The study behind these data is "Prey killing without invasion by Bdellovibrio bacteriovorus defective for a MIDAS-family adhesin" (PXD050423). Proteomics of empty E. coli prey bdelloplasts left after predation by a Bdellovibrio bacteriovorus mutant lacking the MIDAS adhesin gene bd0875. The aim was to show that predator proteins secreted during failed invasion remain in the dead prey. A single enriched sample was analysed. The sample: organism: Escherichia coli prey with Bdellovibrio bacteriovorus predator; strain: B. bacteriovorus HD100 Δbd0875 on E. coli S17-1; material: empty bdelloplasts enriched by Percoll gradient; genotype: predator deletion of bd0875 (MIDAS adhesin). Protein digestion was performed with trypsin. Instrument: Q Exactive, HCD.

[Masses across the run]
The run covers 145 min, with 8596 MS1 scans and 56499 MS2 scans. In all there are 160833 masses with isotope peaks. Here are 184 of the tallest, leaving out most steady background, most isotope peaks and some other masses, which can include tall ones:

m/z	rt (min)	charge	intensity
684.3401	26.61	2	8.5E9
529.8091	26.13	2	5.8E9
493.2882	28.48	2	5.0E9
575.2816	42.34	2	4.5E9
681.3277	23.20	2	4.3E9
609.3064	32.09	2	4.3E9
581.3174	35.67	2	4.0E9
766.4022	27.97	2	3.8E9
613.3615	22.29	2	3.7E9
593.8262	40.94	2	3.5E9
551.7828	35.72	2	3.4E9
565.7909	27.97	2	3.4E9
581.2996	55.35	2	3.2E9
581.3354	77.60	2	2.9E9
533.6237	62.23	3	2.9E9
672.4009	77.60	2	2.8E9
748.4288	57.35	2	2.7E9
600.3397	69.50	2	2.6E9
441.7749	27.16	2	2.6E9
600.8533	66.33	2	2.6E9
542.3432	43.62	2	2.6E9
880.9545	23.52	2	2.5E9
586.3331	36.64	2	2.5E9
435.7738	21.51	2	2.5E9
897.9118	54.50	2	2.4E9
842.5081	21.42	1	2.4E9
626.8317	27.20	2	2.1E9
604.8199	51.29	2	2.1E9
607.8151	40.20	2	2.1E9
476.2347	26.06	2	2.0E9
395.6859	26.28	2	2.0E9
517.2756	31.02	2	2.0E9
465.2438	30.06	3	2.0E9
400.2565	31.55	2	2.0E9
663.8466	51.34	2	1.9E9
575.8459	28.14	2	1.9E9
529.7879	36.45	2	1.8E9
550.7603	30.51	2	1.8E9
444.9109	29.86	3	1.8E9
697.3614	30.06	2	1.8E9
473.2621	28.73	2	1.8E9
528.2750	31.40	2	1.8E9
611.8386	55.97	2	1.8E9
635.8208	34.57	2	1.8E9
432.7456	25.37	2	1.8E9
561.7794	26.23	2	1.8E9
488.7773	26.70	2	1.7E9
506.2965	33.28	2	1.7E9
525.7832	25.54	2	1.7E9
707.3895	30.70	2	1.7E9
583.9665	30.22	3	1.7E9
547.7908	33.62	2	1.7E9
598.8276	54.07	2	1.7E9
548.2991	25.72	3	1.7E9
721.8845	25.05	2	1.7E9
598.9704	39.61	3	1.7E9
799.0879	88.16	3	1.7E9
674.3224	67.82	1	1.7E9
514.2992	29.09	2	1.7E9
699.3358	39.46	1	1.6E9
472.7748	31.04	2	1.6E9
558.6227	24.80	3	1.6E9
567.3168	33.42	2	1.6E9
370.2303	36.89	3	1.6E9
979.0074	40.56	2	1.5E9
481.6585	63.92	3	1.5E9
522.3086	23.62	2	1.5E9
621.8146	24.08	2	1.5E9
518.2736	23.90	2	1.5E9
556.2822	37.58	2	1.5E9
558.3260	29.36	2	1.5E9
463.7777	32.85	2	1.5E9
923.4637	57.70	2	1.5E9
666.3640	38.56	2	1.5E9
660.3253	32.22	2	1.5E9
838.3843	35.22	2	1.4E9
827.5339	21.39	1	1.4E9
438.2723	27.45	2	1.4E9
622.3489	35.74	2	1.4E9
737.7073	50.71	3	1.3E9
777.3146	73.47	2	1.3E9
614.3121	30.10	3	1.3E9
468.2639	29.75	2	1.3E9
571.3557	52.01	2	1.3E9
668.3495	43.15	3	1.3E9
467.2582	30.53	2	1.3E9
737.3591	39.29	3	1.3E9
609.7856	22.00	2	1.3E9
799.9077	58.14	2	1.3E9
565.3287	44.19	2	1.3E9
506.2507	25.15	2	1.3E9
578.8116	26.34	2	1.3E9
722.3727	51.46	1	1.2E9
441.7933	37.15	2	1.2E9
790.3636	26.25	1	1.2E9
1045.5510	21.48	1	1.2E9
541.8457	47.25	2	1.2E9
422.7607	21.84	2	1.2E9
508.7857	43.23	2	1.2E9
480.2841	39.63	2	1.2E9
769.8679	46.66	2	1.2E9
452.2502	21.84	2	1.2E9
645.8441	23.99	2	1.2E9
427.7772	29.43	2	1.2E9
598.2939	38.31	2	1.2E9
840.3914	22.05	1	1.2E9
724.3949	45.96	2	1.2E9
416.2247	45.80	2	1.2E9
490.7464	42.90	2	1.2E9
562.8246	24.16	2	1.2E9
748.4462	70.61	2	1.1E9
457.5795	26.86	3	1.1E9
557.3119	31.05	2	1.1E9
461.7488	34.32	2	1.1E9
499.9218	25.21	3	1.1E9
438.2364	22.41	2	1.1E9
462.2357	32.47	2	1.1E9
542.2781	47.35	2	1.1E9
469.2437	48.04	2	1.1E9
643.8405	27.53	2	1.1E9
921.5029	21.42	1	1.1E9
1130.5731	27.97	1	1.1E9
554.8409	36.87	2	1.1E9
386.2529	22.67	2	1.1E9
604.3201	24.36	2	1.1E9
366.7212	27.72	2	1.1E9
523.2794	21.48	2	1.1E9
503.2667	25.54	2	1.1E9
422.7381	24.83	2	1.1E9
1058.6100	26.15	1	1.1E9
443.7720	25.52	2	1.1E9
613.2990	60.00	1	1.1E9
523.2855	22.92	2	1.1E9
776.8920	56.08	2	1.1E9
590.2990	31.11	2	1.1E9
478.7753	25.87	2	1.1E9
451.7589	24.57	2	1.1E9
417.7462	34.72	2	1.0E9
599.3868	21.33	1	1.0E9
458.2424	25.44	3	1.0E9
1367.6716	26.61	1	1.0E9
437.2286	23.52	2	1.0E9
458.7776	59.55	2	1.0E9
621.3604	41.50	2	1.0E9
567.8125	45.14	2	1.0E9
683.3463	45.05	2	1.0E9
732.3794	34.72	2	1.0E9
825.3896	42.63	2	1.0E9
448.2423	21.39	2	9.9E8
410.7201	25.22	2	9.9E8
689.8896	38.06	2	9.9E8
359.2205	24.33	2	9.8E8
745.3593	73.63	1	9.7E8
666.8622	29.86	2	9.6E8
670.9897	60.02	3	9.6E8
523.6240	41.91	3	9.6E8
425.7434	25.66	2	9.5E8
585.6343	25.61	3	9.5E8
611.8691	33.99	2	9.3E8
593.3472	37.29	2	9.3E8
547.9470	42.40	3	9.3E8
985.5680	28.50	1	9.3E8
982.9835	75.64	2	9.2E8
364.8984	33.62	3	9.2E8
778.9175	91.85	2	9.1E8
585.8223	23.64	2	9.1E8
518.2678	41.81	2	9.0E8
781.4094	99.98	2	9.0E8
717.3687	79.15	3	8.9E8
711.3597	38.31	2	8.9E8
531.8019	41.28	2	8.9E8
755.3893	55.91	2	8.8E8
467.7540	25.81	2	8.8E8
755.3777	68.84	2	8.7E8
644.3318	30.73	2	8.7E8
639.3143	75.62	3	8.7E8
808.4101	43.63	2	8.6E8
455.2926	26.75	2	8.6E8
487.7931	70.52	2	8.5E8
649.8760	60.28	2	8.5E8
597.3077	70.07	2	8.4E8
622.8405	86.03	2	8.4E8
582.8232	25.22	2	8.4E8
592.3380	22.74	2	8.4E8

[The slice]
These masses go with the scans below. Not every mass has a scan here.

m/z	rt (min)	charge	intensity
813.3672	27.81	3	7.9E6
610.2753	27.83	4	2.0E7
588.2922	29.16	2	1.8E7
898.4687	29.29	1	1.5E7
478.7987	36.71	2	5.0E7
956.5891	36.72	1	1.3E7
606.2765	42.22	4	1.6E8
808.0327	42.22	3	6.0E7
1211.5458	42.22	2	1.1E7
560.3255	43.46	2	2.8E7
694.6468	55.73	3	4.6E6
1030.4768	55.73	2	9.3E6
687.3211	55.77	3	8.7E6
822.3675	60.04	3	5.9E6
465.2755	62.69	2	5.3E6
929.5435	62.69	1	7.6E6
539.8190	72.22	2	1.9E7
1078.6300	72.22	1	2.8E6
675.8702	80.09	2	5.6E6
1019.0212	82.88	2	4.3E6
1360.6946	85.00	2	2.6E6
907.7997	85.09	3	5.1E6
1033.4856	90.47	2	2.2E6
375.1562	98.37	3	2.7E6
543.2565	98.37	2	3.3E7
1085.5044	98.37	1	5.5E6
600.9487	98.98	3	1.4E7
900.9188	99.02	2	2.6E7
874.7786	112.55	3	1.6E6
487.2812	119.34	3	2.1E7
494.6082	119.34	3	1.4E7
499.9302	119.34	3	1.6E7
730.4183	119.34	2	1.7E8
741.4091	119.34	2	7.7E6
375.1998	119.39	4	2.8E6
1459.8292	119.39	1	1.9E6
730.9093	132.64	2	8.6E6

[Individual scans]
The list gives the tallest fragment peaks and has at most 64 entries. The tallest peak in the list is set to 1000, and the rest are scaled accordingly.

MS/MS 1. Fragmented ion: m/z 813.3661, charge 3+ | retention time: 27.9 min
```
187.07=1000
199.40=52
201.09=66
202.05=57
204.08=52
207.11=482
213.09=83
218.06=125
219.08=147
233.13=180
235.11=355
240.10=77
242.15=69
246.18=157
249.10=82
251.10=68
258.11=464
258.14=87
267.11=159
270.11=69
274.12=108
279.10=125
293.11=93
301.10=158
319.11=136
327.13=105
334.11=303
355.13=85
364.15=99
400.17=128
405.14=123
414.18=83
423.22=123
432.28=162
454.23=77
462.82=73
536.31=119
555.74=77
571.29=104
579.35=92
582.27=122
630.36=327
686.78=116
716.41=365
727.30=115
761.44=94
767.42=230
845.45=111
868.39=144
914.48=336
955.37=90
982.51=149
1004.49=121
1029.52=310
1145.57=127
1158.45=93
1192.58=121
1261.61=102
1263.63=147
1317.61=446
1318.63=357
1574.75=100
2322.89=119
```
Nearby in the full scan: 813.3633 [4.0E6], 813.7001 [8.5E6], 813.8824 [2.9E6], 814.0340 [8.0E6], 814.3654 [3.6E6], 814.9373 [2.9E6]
Peptide matches: {"GEADAM[+15.9949]IC[+57.0215]GTVGDYHEHFSVVK": "99%"}
Peaks accounted for: 187.07 (b(2)+), 240.10 (b(3)-H2O+), 246.18 (y(2)+), 258.11 (b(3)+), 258.14 (int GTV), 301.10 (int C[+57.0215]GT-H2O), 319.11 (int C[+57.0215]GT), 334.11 (int DAM[+15.9949]), 355.13 (b(4)-H2O+), 405.14 (int ADAM[+15.9949]), 414.18 (int EHF), 423.22 (y(7)++), 432.28 (y(4)+), 579.35 (y(5)+), 716.41 (y(6)+), 845.45 (y(7)+), 982.51 (y(8)+), 1145.57 (y(9)+), 1317.61 (y(11)+), 1574.75 (y(14)+)
Further peaks fit a co-eluting peptide: AYEAYDFHEVVQR, 2+, precursor 813.88. Ions: 235.11 (b(2)+), 364.15 (b(3)+), 630.36 (y(5)+), 914.48 (y(7)+), 1192.58 (y(9)+)

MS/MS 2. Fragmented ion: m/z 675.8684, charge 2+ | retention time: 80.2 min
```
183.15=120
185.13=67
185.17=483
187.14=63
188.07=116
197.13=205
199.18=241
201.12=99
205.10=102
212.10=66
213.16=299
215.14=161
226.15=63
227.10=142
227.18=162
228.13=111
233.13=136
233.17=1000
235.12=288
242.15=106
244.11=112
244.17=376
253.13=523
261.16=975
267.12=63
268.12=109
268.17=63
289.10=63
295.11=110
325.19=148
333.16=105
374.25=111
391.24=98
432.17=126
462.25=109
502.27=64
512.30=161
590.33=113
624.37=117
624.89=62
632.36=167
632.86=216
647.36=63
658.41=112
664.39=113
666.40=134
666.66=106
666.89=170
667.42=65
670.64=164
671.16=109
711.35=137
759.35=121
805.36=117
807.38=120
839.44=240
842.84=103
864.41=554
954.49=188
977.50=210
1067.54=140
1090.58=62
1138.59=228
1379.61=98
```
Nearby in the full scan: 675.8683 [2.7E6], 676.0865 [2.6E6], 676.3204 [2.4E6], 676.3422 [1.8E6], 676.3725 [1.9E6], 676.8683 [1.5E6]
Peptide matches: {"LFLLGC[+57.0215]GAQMLK": "99%"}
Peaks accounted for: 233.17 (a(2)+), 261.16 (b(2)+), 289.10 (int C[+57.0215]GA), 374.25 (b(3)+), 391.24 (y(3)+), 502.27 (y(4)-NH3+), 590.33 (y(5)+), 647.36 (y(6)+), 864.41 (y(8)+), 977.50 (y(9)+), 1090.58 (y(10)+)

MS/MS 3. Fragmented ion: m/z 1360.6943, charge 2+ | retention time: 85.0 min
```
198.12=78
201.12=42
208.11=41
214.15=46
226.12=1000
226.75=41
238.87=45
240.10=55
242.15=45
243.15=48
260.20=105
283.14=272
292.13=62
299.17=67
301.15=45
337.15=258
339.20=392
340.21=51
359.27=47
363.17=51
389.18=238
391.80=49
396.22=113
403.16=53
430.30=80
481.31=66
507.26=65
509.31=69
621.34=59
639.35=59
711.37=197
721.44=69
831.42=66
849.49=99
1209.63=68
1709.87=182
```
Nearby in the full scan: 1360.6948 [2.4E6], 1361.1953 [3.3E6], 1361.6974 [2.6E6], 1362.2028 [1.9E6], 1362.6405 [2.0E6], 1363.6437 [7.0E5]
Peptide matches: {"ATQPQLGISDPYQLTEEQYQAVLK": "90%"}
Peaks accounted for: 260.20 (y(2)+), 283.14 (b(3)-H2O+), 299.17 (int QLG), 301.15 (b(3)+), 339.20 (int PQL), 359.27 (y(3)+), 363.17 (int YQA), 389.18 (int PYQ), 396.22 (int PQLG), 430.30 (y(4)+), 509.31 (int PQLGI), 621.34 (b(6)-H2O+), 639.35 (b(6)+), 721.44 (y(6)+), 849.49 (y(7)+), 1709.87 (y(14)+)

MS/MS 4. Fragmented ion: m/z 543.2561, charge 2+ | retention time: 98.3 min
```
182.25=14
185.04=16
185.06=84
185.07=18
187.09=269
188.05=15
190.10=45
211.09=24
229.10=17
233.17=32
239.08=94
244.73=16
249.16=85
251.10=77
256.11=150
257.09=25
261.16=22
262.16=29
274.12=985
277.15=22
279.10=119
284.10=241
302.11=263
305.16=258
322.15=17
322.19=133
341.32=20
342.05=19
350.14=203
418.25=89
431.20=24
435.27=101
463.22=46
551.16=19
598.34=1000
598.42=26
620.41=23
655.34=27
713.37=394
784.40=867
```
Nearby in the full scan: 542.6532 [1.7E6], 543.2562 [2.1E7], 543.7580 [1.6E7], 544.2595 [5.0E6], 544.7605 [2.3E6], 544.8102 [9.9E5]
Peptide matches: {"DWADYLFR": "99%"}
Peaks accounted for: 233.17 (int LF-CO), 249.16 (int YL-CO), 251.10 (int DY-CO), 261.16 (int LF), 274.12 (a(2)+), 277.15 (int YL), 279.10 (int DY), 284.10 (b(2)-H2O+), 302.11 (b(2)+), 305.16 (y(2)-NH3+), 322.19 (y(2)+), 350.14 (int ADY), 418.25 (y(3)-NH3+), 435.27 (y(3)+), 463.22 (int ADYL), 598.34 (y(4)+), 713.37 (y(5)+), 784.40 (y(6)+)

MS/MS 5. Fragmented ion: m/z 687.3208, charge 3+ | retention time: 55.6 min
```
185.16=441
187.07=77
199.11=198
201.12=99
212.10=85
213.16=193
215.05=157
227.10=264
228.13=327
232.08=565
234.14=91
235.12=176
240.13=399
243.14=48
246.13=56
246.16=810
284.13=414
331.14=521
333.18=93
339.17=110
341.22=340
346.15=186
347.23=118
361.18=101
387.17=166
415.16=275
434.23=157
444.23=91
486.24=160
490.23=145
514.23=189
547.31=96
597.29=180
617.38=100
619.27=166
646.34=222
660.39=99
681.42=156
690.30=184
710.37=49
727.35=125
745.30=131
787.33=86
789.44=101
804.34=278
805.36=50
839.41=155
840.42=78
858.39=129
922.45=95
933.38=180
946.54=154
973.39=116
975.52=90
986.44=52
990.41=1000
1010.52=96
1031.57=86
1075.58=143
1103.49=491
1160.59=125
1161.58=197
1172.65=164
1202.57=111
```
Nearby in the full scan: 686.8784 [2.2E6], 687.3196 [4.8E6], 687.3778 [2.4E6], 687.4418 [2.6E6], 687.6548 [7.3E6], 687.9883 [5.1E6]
Peptide matches: {"AC[+57.0215]VIPEGMVIGENAEEDAR": "99%"}
Peaks accounted for: 185.16 (int VI-CO), 187.07 (int EG), 199.11 (int PE-CO), 213.16 (int VI), 227.10 (int PE), 232.08 (b(2)+), 246.16 (y(2)+), 284.13 (int PEG), 331.14 (b(3)+), 361.18 (y(3)+), 415.16 (int PEGM), 444.23 (b(4)+), 490.23 (y(4)+), 514.23 (int PEGMV), 619.27 (y(5)+), 690.30 (y(6)+), 727.35 (b(7)+), 787.33 (y(7)-NH3+), 804.34 (y(7)+), 858.39 (b(8)+), 933.38 (y(8)+), 973.39 (y(9)-NH3+), 986.44 (y(18)-NH3++), 990.41 (y(9)+), 1103.49 (y(10)+), 1202.57 (y(11)+)

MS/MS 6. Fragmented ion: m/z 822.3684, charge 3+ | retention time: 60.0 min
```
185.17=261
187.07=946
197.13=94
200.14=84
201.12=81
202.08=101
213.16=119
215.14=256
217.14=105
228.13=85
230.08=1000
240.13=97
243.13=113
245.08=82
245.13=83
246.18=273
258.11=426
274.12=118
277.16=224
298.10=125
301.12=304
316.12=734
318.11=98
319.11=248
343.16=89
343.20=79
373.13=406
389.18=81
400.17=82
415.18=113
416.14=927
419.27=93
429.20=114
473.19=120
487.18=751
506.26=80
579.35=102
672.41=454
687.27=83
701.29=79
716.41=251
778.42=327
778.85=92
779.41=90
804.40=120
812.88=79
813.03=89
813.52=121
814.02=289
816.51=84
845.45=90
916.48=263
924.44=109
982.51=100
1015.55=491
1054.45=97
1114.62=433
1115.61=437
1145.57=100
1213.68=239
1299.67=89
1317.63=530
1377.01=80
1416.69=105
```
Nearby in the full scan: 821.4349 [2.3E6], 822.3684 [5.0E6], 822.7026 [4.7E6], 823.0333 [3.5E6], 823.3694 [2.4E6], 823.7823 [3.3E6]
Relative to scan 1, this peptide measures about 27.01 Da heavier. The peaks in common include that scan's y(2)+, y(5)+, y(6)+, y(7)+, y(8)+, y(9)+ and y(11)+.
Peptide matches: {"[+43.0058]-GEADAMIC[+57.0215]GTVGDYHEHFSVVK": "90%"}
Peaks accounted for: 202.08 (a(2)+), 230.08 (b(2)+), 246.18 (y(2)+), 258.11 (int ADA), 298.10 (int EAD-H2O), 301.12 (b(3)+), 316.12 (int EAD), 318.11 (int DAM), 319.11 (int C[+57.0215]GT), 416.14 (b(4)+), 487.18 (b(5)+), 579.35 (y(5)+), 716.41 (y(6)+), 845.45 (y(7)+), 924.44 (y(16)++), 982.51 (y(8)+), 1145.57 (y(9)+), 1317.63 (y(11)+), 1416.69 (y(12)+)

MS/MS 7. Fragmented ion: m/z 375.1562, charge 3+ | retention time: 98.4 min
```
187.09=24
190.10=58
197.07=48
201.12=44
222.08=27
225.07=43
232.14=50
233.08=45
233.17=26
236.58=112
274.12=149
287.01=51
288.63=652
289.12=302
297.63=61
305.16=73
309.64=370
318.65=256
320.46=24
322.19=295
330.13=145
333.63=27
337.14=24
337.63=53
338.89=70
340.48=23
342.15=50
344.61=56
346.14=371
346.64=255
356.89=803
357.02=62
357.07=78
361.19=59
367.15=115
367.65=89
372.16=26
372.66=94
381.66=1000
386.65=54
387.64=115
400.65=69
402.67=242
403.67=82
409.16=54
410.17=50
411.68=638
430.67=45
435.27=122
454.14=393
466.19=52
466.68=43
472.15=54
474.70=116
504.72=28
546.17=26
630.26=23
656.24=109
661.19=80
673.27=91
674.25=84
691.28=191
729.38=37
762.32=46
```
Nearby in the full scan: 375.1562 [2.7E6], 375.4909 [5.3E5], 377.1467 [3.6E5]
Peptide matches: {"DWADYLFR and a calcium ion in place of two protons (+37.947 Da), position not fixed by the fragments": "90%"}
Peaks accounted for: 274.12 (a(2)+), 305.16 (y(2)-NH3+), 322.19 (y(2)+), 367.15 (y(5)-H2O++), 367.65 (y(5)-NH3++), 402.67 (y(6)-H2O++), 411.68 (y(6)++), 435.27 (y(3)+), 504.72 (y(7)++)

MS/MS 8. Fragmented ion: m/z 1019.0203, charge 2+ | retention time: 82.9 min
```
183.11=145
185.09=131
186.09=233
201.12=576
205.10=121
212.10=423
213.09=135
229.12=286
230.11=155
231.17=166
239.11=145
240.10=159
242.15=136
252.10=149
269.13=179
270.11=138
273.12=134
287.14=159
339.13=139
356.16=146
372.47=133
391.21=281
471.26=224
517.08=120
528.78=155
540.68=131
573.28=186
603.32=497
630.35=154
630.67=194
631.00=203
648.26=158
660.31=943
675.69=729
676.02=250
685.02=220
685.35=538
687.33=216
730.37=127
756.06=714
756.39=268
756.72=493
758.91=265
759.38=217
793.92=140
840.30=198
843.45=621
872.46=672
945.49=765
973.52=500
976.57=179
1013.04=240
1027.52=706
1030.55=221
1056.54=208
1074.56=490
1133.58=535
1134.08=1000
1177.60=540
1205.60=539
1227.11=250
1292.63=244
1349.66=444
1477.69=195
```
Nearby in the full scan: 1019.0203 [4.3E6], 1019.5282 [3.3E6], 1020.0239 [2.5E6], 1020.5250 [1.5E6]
Peptide matches: {"AYRPGDVLTTMSGQTVEVL": "99%"}
Peaks accounted for: 231.17 (y(2)+), 269.13 (int GQT-H2O), 270.11 (int PGD), 273.12 (int SGQ), 287.14 (int GQT), 391.21 (b(3)+), 528.78 (b(10)-H2O++), 660.31 (b(6)+), 759.38 (b(7)+), 872.46 (b(8)+), 973.52 (b(9)+), 1056.54 (b(10)-H2O+), 1074.56 (b(10)+), 1177.60 (a(11)+), 1205.60 (b(11)+), 1292.63 (b(12)+), 1349.66 (b(13)+)

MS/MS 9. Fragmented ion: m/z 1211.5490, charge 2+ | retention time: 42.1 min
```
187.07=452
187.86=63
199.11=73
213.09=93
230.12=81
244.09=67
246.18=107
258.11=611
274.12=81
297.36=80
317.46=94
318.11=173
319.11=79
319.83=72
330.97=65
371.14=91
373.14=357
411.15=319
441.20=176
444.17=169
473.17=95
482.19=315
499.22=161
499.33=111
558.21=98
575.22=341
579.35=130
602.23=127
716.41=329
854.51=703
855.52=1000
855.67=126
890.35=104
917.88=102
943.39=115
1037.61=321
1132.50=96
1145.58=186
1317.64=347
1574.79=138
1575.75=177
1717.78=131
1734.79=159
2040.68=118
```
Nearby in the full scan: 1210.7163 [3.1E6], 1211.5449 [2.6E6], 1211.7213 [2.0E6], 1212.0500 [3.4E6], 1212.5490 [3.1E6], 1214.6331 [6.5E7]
Relative to scan 1, the neutral mass is about 15.99 Da lighter. The peaks in common include that scan's b(2)+, b(3)+, y(2)+, y(5)+, y(6)+, y(9)+ and y(14)+.
Peptide matches: {"GEADAMIC[+57.0215]GTVGDYHEHFSVVK": "99%"}
Peaks accounted for: 187.07 (b(2)+), 230.12 (a(3)+), 246.18 (y(2)+), 258.11 (b(3)+), 274.12 (int IC[+57.0215]), 318.11 (int DAM), 319.11 (int C[+57.0215]GT), 373.14 (b(4)+), 444.17 (b(5)+), 575.22 (b(6)+), 579.35 (y(5)+), 716.41 (y(6)+), 1145.58 (y(9)+), 1317.64 (y(11)+), 1574.79 (y(14)+), 1717.78 (y(15)-NH3+), 1734.79 (y(15)+)

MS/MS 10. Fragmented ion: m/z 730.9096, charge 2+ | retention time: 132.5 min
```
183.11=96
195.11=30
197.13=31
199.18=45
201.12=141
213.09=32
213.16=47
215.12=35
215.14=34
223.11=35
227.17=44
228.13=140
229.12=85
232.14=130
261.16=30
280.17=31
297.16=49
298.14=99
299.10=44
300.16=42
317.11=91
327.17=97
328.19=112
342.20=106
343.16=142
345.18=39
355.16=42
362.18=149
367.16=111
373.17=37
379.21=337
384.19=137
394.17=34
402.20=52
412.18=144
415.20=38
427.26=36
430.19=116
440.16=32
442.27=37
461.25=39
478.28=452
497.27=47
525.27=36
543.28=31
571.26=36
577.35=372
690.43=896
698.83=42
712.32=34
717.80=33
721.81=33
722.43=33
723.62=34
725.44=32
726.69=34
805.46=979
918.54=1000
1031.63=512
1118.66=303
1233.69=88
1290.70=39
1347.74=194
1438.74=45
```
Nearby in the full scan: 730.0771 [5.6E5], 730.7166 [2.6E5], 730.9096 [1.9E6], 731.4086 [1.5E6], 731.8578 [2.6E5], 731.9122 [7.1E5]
Peptide matches: {"LGGN[+0.9840]SLLDLVVFGR": "99%"}
Peaks accounted for: 183.11 (int SL-H2O), 199.18 (int LL-CO), 201.12 (int SL), 213.16 (int LV), 215.12 (y(2)-NH3+), 227.17 (int LL), 228.13 (b(3)+), 229.12 (int LD), 232.14 (y(2)+), 317.11 (int GGN[+0.9840]S), 328.19 (int DLV), 342.20 (int LLD), 343.16 (b(4)+), 362.18 (y(3)-NH3+), 373.17 (int GN[+0.9840]SL), 379.21 (y(3)+), 402.20 (a(5)+), 412.18 (b(5)-H2O+), 427.26 (int DLVV), 430.19 (b(5)+), 461.25 (y(4)-NH3+), 478.28 (y(4)+), 525.27 (b(6)-H2O+), 543.28 (b(6)+), 577.35 (y(5)+), 690.43 (y(6)+), 805.46 (y(7)+), 918.54 (y(8)+), 1031.63 (y(9)+), 1118.66 (y(10)+), 1233.69 (y(11)+), 1290.70 (y(12)+), 1347.74 (y(13)+)

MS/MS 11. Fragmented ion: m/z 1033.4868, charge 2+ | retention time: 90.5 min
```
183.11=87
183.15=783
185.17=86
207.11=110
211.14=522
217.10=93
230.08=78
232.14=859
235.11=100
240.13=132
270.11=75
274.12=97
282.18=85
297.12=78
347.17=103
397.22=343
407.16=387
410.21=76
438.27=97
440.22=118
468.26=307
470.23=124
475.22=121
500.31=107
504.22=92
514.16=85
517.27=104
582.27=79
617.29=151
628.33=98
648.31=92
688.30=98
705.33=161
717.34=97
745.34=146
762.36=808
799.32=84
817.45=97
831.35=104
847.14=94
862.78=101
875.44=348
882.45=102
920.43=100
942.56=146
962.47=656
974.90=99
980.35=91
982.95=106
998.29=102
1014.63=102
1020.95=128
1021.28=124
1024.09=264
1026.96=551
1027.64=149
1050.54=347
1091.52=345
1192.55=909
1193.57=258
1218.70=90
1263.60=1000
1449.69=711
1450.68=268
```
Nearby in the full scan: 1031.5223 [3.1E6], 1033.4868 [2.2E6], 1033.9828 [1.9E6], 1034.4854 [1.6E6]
Peptide matches: {"FSGDPIWATESIGGMGLDGR": "99%"}
Peaks accounted for: 183.15 (int PI-CO), 207.11 (a(2)+), 211.14 (int PI), 217.10 (b(2)-H2O+), 232.14 (y(2)+), 235.11 (b(2)+), 270.11 (int GDP), 274.12 (b(3)-H2O+), 347.17 (y(3)+), 397.22 (int PIW), 407.16 (b(4)+), 468.26 (int PIWA), 504.22 (b(5)+), 517.27 (y(5)+), 617.29 (b(6)+), 648.31 (y(6)+), 688.30 (y(7)-NH3+), 705.33 (y(7)+), 745.34 (y(8)-NH3+), 762.36 (y(8)+), 875.44 (y(9)+), 962.47 (y(10)+), 1091.52 (y(11)+), 1192.55 (y(12)+), 1263.60 (y(13)+), 1449.69 (y(14)+)

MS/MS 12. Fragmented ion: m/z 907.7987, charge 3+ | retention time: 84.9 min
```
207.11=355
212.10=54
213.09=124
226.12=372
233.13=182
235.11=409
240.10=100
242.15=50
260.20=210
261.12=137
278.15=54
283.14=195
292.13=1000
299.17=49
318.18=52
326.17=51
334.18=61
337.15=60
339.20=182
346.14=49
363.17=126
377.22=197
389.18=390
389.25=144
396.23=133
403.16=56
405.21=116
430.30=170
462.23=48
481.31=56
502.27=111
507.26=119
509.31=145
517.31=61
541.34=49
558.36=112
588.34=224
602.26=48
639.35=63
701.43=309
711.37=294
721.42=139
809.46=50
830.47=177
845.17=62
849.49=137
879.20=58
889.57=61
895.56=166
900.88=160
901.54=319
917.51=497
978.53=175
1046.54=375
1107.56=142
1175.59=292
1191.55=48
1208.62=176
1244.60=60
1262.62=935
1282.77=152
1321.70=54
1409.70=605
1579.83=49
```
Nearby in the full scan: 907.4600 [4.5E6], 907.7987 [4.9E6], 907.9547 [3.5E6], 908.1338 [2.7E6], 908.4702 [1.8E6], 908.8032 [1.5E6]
Peptide matches: {"ATQPQLGISDPYQLTEEQYQAVLK at M+1": "90%"}
Peaks accounted for: 260.20 (y(2)+), 283.14 (b(3)-H2O+), 430.30 (y(4)+), 541.34 (y(5)-NH3+), 558.36 (y(5)+), 639.35 (b(6)+), 721.42 (y(6)+), 809.46 (b(8)+), 849.49 (y(7)+), 978.53 (y(8)+), 1107.56 (y(9)+), 1208.62 (y(10)+), 1321.70 (y(11)+)

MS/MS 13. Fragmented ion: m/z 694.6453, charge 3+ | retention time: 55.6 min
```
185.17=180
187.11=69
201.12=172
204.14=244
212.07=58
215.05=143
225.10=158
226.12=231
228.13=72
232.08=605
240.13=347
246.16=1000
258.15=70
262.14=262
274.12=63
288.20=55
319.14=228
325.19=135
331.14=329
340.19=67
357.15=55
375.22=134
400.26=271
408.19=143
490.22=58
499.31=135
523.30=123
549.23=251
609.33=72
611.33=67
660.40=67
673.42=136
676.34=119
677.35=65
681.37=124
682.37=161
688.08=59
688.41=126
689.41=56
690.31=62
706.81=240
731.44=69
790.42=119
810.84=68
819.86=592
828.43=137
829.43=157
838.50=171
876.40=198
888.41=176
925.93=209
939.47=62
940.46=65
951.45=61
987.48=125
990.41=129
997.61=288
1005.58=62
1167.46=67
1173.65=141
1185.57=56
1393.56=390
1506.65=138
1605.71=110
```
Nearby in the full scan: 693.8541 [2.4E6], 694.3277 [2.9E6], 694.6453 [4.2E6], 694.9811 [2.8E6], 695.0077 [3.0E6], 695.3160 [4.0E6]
Peptide matches: {"AC[+57.0215]VIPEGMVIGENAEEDAR with a sodium ion in place of a proton (+21.982 Da) (unlocalised)": "40%"}
Peaks accounted for: 232.08 (b(2)+), 246.16 (y(2)+), 331.14 (b(3)+), 490.22 (y(4)+), 690.31 (y(6)+), 819.86 (y(15)++), 876.40 (y(16)++), 925.93 (y(17)++), 990.41 (y(9)+)

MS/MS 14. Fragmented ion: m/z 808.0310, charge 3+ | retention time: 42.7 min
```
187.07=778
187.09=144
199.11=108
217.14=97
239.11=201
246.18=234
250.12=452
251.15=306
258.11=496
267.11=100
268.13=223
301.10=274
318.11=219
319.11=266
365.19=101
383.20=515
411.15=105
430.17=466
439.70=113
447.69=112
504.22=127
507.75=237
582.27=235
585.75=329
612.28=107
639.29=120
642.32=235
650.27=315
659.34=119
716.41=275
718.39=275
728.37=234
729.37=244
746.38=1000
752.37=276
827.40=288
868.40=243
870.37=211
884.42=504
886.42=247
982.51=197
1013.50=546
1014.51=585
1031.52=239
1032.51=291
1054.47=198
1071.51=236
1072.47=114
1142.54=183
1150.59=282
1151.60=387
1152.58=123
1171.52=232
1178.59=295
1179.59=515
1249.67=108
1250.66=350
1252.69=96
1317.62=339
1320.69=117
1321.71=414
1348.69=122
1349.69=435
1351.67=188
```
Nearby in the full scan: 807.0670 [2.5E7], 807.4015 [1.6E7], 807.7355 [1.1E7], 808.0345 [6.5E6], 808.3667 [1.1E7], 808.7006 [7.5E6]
Same neutral mass as scan 9, at another charge. The peaks in common include scan 9's b(2)+, b(3)+, y(2)+, y(6)+ and y(11)+.
Peptide matches: {"GEADAMIC[+57.0215]GTVGDYHEHFSVVK": "90%"}
Peaks accounted for: 187.07 (b(2)+), 246.18 (y(2)+), 258.11 (b(3)+), 716.41 (y(6)+), 982.51 (y(8)+), 1317.62 (y(11)+)

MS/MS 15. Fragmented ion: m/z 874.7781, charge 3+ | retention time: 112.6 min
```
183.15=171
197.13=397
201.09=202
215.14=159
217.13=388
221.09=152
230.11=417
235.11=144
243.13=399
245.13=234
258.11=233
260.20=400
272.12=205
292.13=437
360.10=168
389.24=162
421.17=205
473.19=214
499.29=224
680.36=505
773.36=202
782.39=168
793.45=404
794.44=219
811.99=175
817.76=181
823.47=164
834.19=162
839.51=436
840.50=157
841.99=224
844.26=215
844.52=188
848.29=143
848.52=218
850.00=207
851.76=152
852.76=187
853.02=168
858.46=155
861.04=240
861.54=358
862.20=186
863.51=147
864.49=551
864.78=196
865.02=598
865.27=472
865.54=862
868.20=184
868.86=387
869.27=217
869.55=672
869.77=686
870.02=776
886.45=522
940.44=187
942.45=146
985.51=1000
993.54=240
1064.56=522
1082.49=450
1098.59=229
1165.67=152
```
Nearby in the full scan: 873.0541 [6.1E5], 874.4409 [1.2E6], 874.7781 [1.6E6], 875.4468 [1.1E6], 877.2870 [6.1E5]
Peptide matches: {"YGLSAGHSLVIEDDVAEALYQELK at M+2": "99%"}
Peaks accounted for: 221.09 (b(2)+), 260.20 (y(2)+), 272.12 (int AEA), 360.10 (int EDD), 389.24 (y(3)+), 421.17 (int YQE), 473.19 (int IEDD), 499.29 (y(4)-H2O+), 680.36 (y(5)+), 773.36 (b(8)+), 793.45 (y(6)+), 864.49 (y(7)+), 886.45 (b(9)+), 985.51 (b(10)+), 993.54 (y(8)+), 1064.56 (y(9)+), 1098.59 (b(11)+)

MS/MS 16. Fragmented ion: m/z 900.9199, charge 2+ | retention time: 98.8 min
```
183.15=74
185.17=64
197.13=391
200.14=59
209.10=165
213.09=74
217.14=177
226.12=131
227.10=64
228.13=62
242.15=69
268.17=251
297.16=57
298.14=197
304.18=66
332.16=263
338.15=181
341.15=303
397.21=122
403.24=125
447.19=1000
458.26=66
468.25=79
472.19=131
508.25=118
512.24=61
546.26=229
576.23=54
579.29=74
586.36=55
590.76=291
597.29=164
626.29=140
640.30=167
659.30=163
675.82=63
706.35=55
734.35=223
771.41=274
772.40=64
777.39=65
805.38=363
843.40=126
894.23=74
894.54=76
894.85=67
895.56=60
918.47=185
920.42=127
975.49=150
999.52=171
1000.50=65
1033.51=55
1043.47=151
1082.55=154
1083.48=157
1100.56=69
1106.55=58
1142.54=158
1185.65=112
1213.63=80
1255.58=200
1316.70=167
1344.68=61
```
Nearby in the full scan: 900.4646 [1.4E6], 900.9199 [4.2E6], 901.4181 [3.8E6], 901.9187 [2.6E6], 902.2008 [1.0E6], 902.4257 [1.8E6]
Peptide matches: {"VPAYDPEAVAEHAIGMM": "85%"}
Peaks accounted for: 197.13 (b(2)+), 268.17 (b(3)+), 546.26 (b(5)+), 640.30 (b(12)++), 659.30 (y(6)+), 675.82 (b(13)++), 843.40 (b(8)+), 1142.54 (b(11)+), 1255.58 (y(12)+)

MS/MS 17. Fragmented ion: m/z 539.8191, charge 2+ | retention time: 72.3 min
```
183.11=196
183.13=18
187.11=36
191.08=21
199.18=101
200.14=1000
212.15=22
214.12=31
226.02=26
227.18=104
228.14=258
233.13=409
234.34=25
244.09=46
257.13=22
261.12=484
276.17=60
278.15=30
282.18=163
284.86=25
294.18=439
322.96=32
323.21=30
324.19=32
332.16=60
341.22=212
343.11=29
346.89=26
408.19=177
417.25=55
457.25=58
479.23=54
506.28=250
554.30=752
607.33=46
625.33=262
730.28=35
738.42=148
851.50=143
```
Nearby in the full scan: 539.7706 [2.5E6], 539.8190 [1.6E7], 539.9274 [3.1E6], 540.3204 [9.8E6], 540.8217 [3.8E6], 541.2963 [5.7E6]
Peptide matches: {"NLLLAPYFK": "99%"}
Peaks accounted for: 199.18 (int LL-CO), 200.14 (a(2)+), 227.18 (int LL), 228.14 (b(2)+), 233.13 (int PY-CO), 261.12 (int PY), 276.17 (y(2)-H2O+), 282.18 (int LAP), 294.18 (y(2)+), 323.21 (b(3)-H2O+), 324.19 (b(3)-NH3+), 332.16 (int APY), 341.22 (b(3)+), 408.19 (int PYF), 457.25 (y(3)+), 479.23 (int APYF), 554.30 (y(4)+), 625.33 (y(5)+), 738.42 (y(6)+), 851.50 (y(7)+)

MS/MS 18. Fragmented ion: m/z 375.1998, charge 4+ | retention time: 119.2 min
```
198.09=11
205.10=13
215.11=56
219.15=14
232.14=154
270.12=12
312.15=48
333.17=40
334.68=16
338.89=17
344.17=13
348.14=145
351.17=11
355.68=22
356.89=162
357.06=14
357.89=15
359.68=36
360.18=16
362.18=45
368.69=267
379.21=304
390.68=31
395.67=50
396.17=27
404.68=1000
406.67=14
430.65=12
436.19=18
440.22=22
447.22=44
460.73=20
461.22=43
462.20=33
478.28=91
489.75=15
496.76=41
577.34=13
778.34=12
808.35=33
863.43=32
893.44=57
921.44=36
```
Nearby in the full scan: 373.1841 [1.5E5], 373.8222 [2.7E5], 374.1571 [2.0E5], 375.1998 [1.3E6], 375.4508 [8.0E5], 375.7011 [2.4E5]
Peptide matches: {"LGGNSLLDLVVFGR + a calcium ion in place of two protons (+37.947 Da) (site open)": "40%"}
Peaks accounted for: 215.11 (y(2)-NH3+), 232.14 (y(2)+), 362.18 (y(3)-NH3+), 379.21 (y(3)+), 478.28 (y(4)+), 577.34 (y(5)+), 808.35 (b(8)+), 893.44 (a(9)+), 921.44 (b(9)+)

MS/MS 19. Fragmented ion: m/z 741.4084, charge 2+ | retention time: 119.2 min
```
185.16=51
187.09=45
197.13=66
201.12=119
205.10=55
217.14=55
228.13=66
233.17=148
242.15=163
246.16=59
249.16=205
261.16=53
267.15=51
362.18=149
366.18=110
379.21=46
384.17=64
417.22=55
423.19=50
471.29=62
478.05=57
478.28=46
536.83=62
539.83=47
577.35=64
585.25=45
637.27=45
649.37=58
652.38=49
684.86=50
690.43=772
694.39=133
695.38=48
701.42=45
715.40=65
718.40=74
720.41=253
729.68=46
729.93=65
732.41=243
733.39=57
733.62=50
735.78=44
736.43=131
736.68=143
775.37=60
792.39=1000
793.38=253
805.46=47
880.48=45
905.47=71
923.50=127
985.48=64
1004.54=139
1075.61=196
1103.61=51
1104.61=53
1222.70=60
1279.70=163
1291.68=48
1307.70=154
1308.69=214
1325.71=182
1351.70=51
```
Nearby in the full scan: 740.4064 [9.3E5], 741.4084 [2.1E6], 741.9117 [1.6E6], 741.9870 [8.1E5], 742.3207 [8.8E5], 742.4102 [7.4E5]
Against scan 10, the neutral mass is about 21.00 Da heavier. The peaks in common include scan 10's b(3)+, y(3)+, y(4)+, y(5)+ and y(6)+.
Peptide matches: {"LGGNSLLDLVVFGR with a sodium ion in place of a proton (+21.982 Da); the site is not settled": "90%"}
Peaks accounted for: 201.12 (int SL), 205.10 (int FG), 228.13 (b(3)+), 362.18 (y(3)-NH3+), 379.21 (y(3)+), 478.28 (y(4)+), 577.35 (y(5)+), 684.86 (y(13)++), 690.43 (y(6)+), 732.41 (prec-H2O++), 775.37 (b(8)-NH3+), 792.39 (b(8)+), 905.47 (b(9)+), 923.50 (y(8)-NH3+), 1004.54 (b(10)+), 1075.61 (a(11)+), 1103.61 (b(11)+), 1104.61 (b(11)+ M+1), 1279.70 (a(13)+), 1307.70 (b(13)+), 1308.69 (b(13)+ M+1), 1351.70 (y(13)-NH3+)

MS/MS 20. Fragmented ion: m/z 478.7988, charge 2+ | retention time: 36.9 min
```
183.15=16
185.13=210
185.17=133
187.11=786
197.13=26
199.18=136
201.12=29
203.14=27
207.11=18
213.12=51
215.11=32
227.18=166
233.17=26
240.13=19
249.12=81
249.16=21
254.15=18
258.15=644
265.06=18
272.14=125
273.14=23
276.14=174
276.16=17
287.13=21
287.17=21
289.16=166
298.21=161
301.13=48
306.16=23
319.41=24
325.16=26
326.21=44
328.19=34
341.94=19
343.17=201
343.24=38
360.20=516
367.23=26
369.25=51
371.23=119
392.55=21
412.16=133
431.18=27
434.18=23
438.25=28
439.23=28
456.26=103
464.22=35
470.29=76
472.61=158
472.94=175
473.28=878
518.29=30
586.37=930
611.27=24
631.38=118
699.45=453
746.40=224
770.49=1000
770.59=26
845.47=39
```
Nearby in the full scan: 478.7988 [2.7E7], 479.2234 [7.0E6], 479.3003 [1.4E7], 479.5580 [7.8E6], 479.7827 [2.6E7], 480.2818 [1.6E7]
Peptide matches: {"SVALILAGGR": "99%"}
Peaks accounted for: 185.13 (int AL), 187.11 (b(2)+), 199.18 (int LI-CO), 215.11 (y(2)-NH3+), 227.18 (int LI), 240.13 (b(3)-H2O+), 258.15 (b(3)+), 272.14 (y(3)-NH3+), 289.16 (y(3)+), 298.21 (int ALI), 343.17 (y(4)-NH3+), 360.20 (y(4)+), 371.23 (b(4)+), 456.26 (y(5)-NH3+), 473.28 (y(5)+), 586.37 (y(6)+), 699.45 (y(7)+), 770.49 (y(8)+)

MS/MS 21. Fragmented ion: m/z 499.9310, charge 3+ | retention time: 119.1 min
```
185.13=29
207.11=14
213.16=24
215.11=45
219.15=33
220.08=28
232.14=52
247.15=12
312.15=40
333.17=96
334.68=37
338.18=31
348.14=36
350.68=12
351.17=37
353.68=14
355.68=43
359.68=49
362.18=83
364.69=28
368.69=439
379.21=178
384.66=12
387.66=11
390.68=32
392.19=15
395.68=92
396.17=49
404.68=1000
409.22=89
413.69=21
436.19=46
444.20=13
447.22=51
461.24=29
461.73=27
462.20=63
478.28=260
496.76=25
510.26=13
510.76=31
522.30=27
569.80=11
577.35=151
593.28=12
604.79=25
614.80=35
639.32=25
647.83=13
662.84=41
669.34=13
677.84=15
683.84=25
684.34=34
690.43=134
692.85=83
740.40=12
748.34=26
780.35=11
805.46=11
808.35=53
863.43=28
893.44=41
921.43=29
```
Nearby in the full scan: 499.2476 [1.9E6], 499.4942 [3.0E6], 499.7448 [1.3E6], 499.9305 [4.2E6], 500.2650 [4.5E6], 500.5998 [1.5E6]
Peptide matches: {"LGGNSLLDLVVFGR, carrying a calcium ion in place of two protons (+37.947 Da) at an undetermined site": "40%"}
Peaks accounted for: 215.11 (y(2)-NH3+), 232.14 (y(2)+), 362.18 (y(3)-NH3+), 379.21 (y(3)+), 413.69 (y(7)-NH3++), 478.28 (y(4)+), 569.80 (y(10)-H2O++), 577.35 (y(5)+), 683.84 (y(13)-H2O++), 684.34 (y(13)-NH3++), 690.43 (y(6)+), 692.85 (y(13)++), 808.35 (b(8)+), 893.44 (a(9)+), 921.43 (b(9)+)

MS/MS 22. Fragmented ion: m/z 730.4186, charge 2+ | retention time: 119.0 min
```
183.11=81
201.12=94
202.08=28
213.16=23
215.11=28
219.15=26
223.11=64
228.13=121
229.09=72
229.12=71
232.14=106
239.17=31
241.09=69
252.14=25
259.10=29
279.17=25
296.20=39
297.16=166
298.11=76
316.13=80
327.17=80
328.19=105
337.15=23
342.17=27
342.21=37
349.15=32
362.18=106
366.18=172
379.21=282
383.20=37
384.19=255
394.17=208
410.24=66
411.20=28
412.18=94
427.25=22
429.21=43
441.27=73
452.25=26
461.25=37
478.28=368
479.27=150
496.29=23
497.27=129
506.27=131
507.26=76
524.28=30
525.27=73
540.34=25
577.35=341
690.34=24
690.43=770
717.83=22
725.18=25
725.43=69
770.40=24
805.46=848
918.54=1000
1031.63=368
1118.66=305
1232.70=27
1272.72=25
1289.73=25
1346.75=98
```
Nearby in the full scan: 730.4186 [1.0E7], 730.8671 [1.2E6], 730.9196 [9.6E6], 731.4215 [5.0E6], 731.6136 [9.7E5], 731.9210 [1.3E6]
Relative to scan 10, the neutral mass is about 0.98 Da lighter. Shared peaks include that scan's y(3)+, y(4)+, y(5)+, y(6)+, y(7)+, y(8)+, y(9)+ and y(10)+. Shifted by that mass: scan 10's b(4)+ to 342.17, b(5)+ to 429.21, y(11)+ to 1232.70, y(12)+ to 1289.73, y(13)+ to 1346.75.
Peptide matches: {"LGGNSLLDLVVFGR": "99%"}
Peaks accounted for: 183.11 (int SL-H2O), 201.12 (int SL), 202.08 (int NS), 213.16 (int LV), 215.11 (y(2)-NH3+), 228.13 (b(3)+), 229.09 (int GGN), 229.12 (int LD), 232.14 (y(2)+), 241.09 (int GNS-H2O), 259.10 (int GNS), 316.13 (int GGNS), 328.19 (int DLV), 342.17 (b(4)+), 362.18 (y(3)-NH3+), 379.21 (y(3)+), 411.20 (b(5)-H2O+), 412.18 (b(5)-NH3+), 427.25 (int DLVV), 429.21 (b(5)+), 441.27 (int LDLV), 461.25 (y(4)-NH3+), 478.28 (y(4)+), 524.28 (b(6)-H2O+), 525.27 (b(6)-NH3+), 577.35 (y(5)+), 690.43 (y(6)+), 770.40 (b(8)+), 805.46 (y(7)+), 918.54 (y(8)+), 1031.63 (y(9)+), 1118.66 (y(10)+), 1232.70 (y(11)+), 1289.73 (y(12)+), 1346.75 (y(13)+)

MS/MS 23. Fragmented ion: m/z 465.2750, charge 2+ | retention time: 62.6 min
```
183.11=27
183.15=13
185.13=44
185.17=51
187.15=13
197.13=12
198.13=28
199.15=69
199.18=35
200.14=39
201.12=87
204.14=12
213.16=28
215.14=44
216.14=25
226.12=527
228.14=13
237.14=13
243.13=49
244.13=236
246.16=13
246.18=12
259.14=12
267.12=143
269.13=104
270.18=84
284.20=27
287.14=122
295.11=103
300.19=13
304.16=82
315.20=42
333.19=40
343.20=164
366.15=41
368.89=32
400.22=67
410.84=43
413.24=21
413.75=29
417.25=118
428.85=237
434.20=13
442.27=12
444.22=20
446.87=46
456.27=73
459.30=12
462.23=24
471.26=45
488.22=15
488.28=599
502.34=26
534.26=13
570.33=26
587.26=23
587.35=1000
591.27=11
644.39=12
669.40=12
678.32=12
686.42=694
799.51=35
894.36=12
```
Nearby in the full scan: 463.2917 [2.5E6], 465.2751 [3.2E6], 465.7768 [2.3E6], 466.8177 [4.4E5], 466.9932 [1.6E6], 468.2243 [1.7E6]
Peptide matches: {"[+43.0058]-SIVVAIER": "90%"}
Peaks accounted for: 185.13 (int AI), 185.17 (int IV-CO), 199.15 (int VV), 213.16 (int IV), 215.14 (int IE-CO), 216.14 (a(2)+), 226.12 (b(2)-H2O+), 243.13 (int IE), 244.13 (b(2)+), 270.18 (int VVA), 284.20 (int VAI), 287.14 (y(2)-NH3+), 304.16 (y(2)+), 315.20 (a(3)+), 343.20 (b(3)+), 400.22 (y(3)-NH3+), 413.24 (int VAIE), 417.25 (y(3)+), 442.27 (b(4)+), 456.27 (prec-H2O++), 471.26 (y(4)-NH3+), 488.28 (y(4)+), 587.35 (y(5)+), 669.40 (y(6)-NH3+), 686.42 (y(6)+)

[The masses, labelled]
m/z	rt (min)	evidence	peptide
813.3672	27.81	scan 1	GEADAM[+15.9949]IC[+57.0215]GTVGDYHEHFSVVK
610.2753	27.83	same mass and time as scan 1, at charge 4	GEADAM[+15.9949]IC[+57.0215]GTVGDYHEHFSVVK
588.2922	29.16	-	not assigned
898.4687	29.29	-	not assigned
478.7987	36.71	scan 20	SVALILAGGR
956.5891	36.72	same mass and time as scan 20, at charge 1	SVALILAGGR
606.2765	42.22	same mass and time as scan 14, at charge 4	GEADAMIC[+57.0215]GTVGDYHEHFSVVK
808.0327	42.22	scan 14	GEADAMIC[+57.0215]GTVGDYHEHFSVVK
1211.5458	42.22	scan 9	GEADAMIC[+57.0215]GTVGDYHEHFSVVK
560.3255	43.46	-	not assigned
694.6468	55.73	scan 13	AC[+57.0215]VIPEGMVIGENAEEDAR plus a sodium ion in place of a proton (+21.982 Da), site not determined (only a guess)
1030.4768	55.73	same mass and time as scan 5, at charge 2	AC[+57.0215]VIPEGMVIGENAEEDAR
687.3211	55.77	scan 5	AC[+57.0215]VIPEGMVIGENAEEDAR
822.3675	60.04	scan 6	[+43.0058]-GEADAMIC[+57.0215]GTVGDYHEHFSVVK
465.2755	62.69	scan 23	[+43.0058]-SIVVAIER
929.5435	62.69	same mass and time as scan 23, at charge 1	[+43.0058]-SIVVAIER
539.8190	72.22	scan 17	NLLLAPYFK
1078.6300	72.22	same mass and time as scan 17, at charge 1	NLLLAPYFK
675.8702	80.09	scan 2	LFLLGC[+57.0215]GAQMLK
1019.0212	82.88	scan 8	AYRPGDVLTTMSGQTVEVL
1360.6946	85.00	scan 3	ATQPQLGISDPYQLTEEQYQAVLK
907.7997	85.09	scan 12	ATQPQLGISDPYQLTEEQYQAVLK at M+1
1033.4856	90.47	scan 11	FSGDPIWATESIGGMGLDGR
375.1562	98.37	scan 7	DWADYLFR and a calcium ion in place of two protons (+37.947 Da), position not fixed by the fragments
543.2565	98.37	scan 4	DWADYLFR
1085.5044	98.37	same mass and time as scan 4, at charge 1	DWADYLFR
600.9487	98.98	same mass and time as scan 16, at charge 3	VPAYDPEAVAEHAIGMM
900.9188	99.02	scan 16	VPAYDPEAVAEHAIGMM
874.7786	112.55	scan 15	YGLSAGHSLVIEDDVAEALYQELK at M+2
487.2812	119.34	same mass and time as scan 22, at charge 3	LGGNSLLDLVVFGR
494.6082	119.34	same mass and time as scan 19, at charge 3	LGGNSLLDLVVFGR and a sodium ion in place of a proton (+21.982 Da), position not fixed by the fragments
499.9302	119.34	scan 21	LGGNSLLDLVVFGR with a calcium ion in place of two protons (+37.947 Da) (unlocalised) (only a guess)
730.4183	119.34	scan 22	LGGNSLLDLVVFGR
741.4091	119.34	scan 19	LGGNSLLDLVVFGR and a sodium ion in place of a proton (+21.982 Da), position not fixed by the fragments
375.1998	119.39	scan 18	LGGNSLLDLVVFGR with a calcium ion in place of two protons (+37.947 Da) (unlocalised) (only a guess)
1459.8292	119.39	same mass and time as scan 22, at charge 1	LGGNSLLDLVVFGR
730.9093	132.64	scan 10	LGGN[+0.9840]SLLDLVVFGR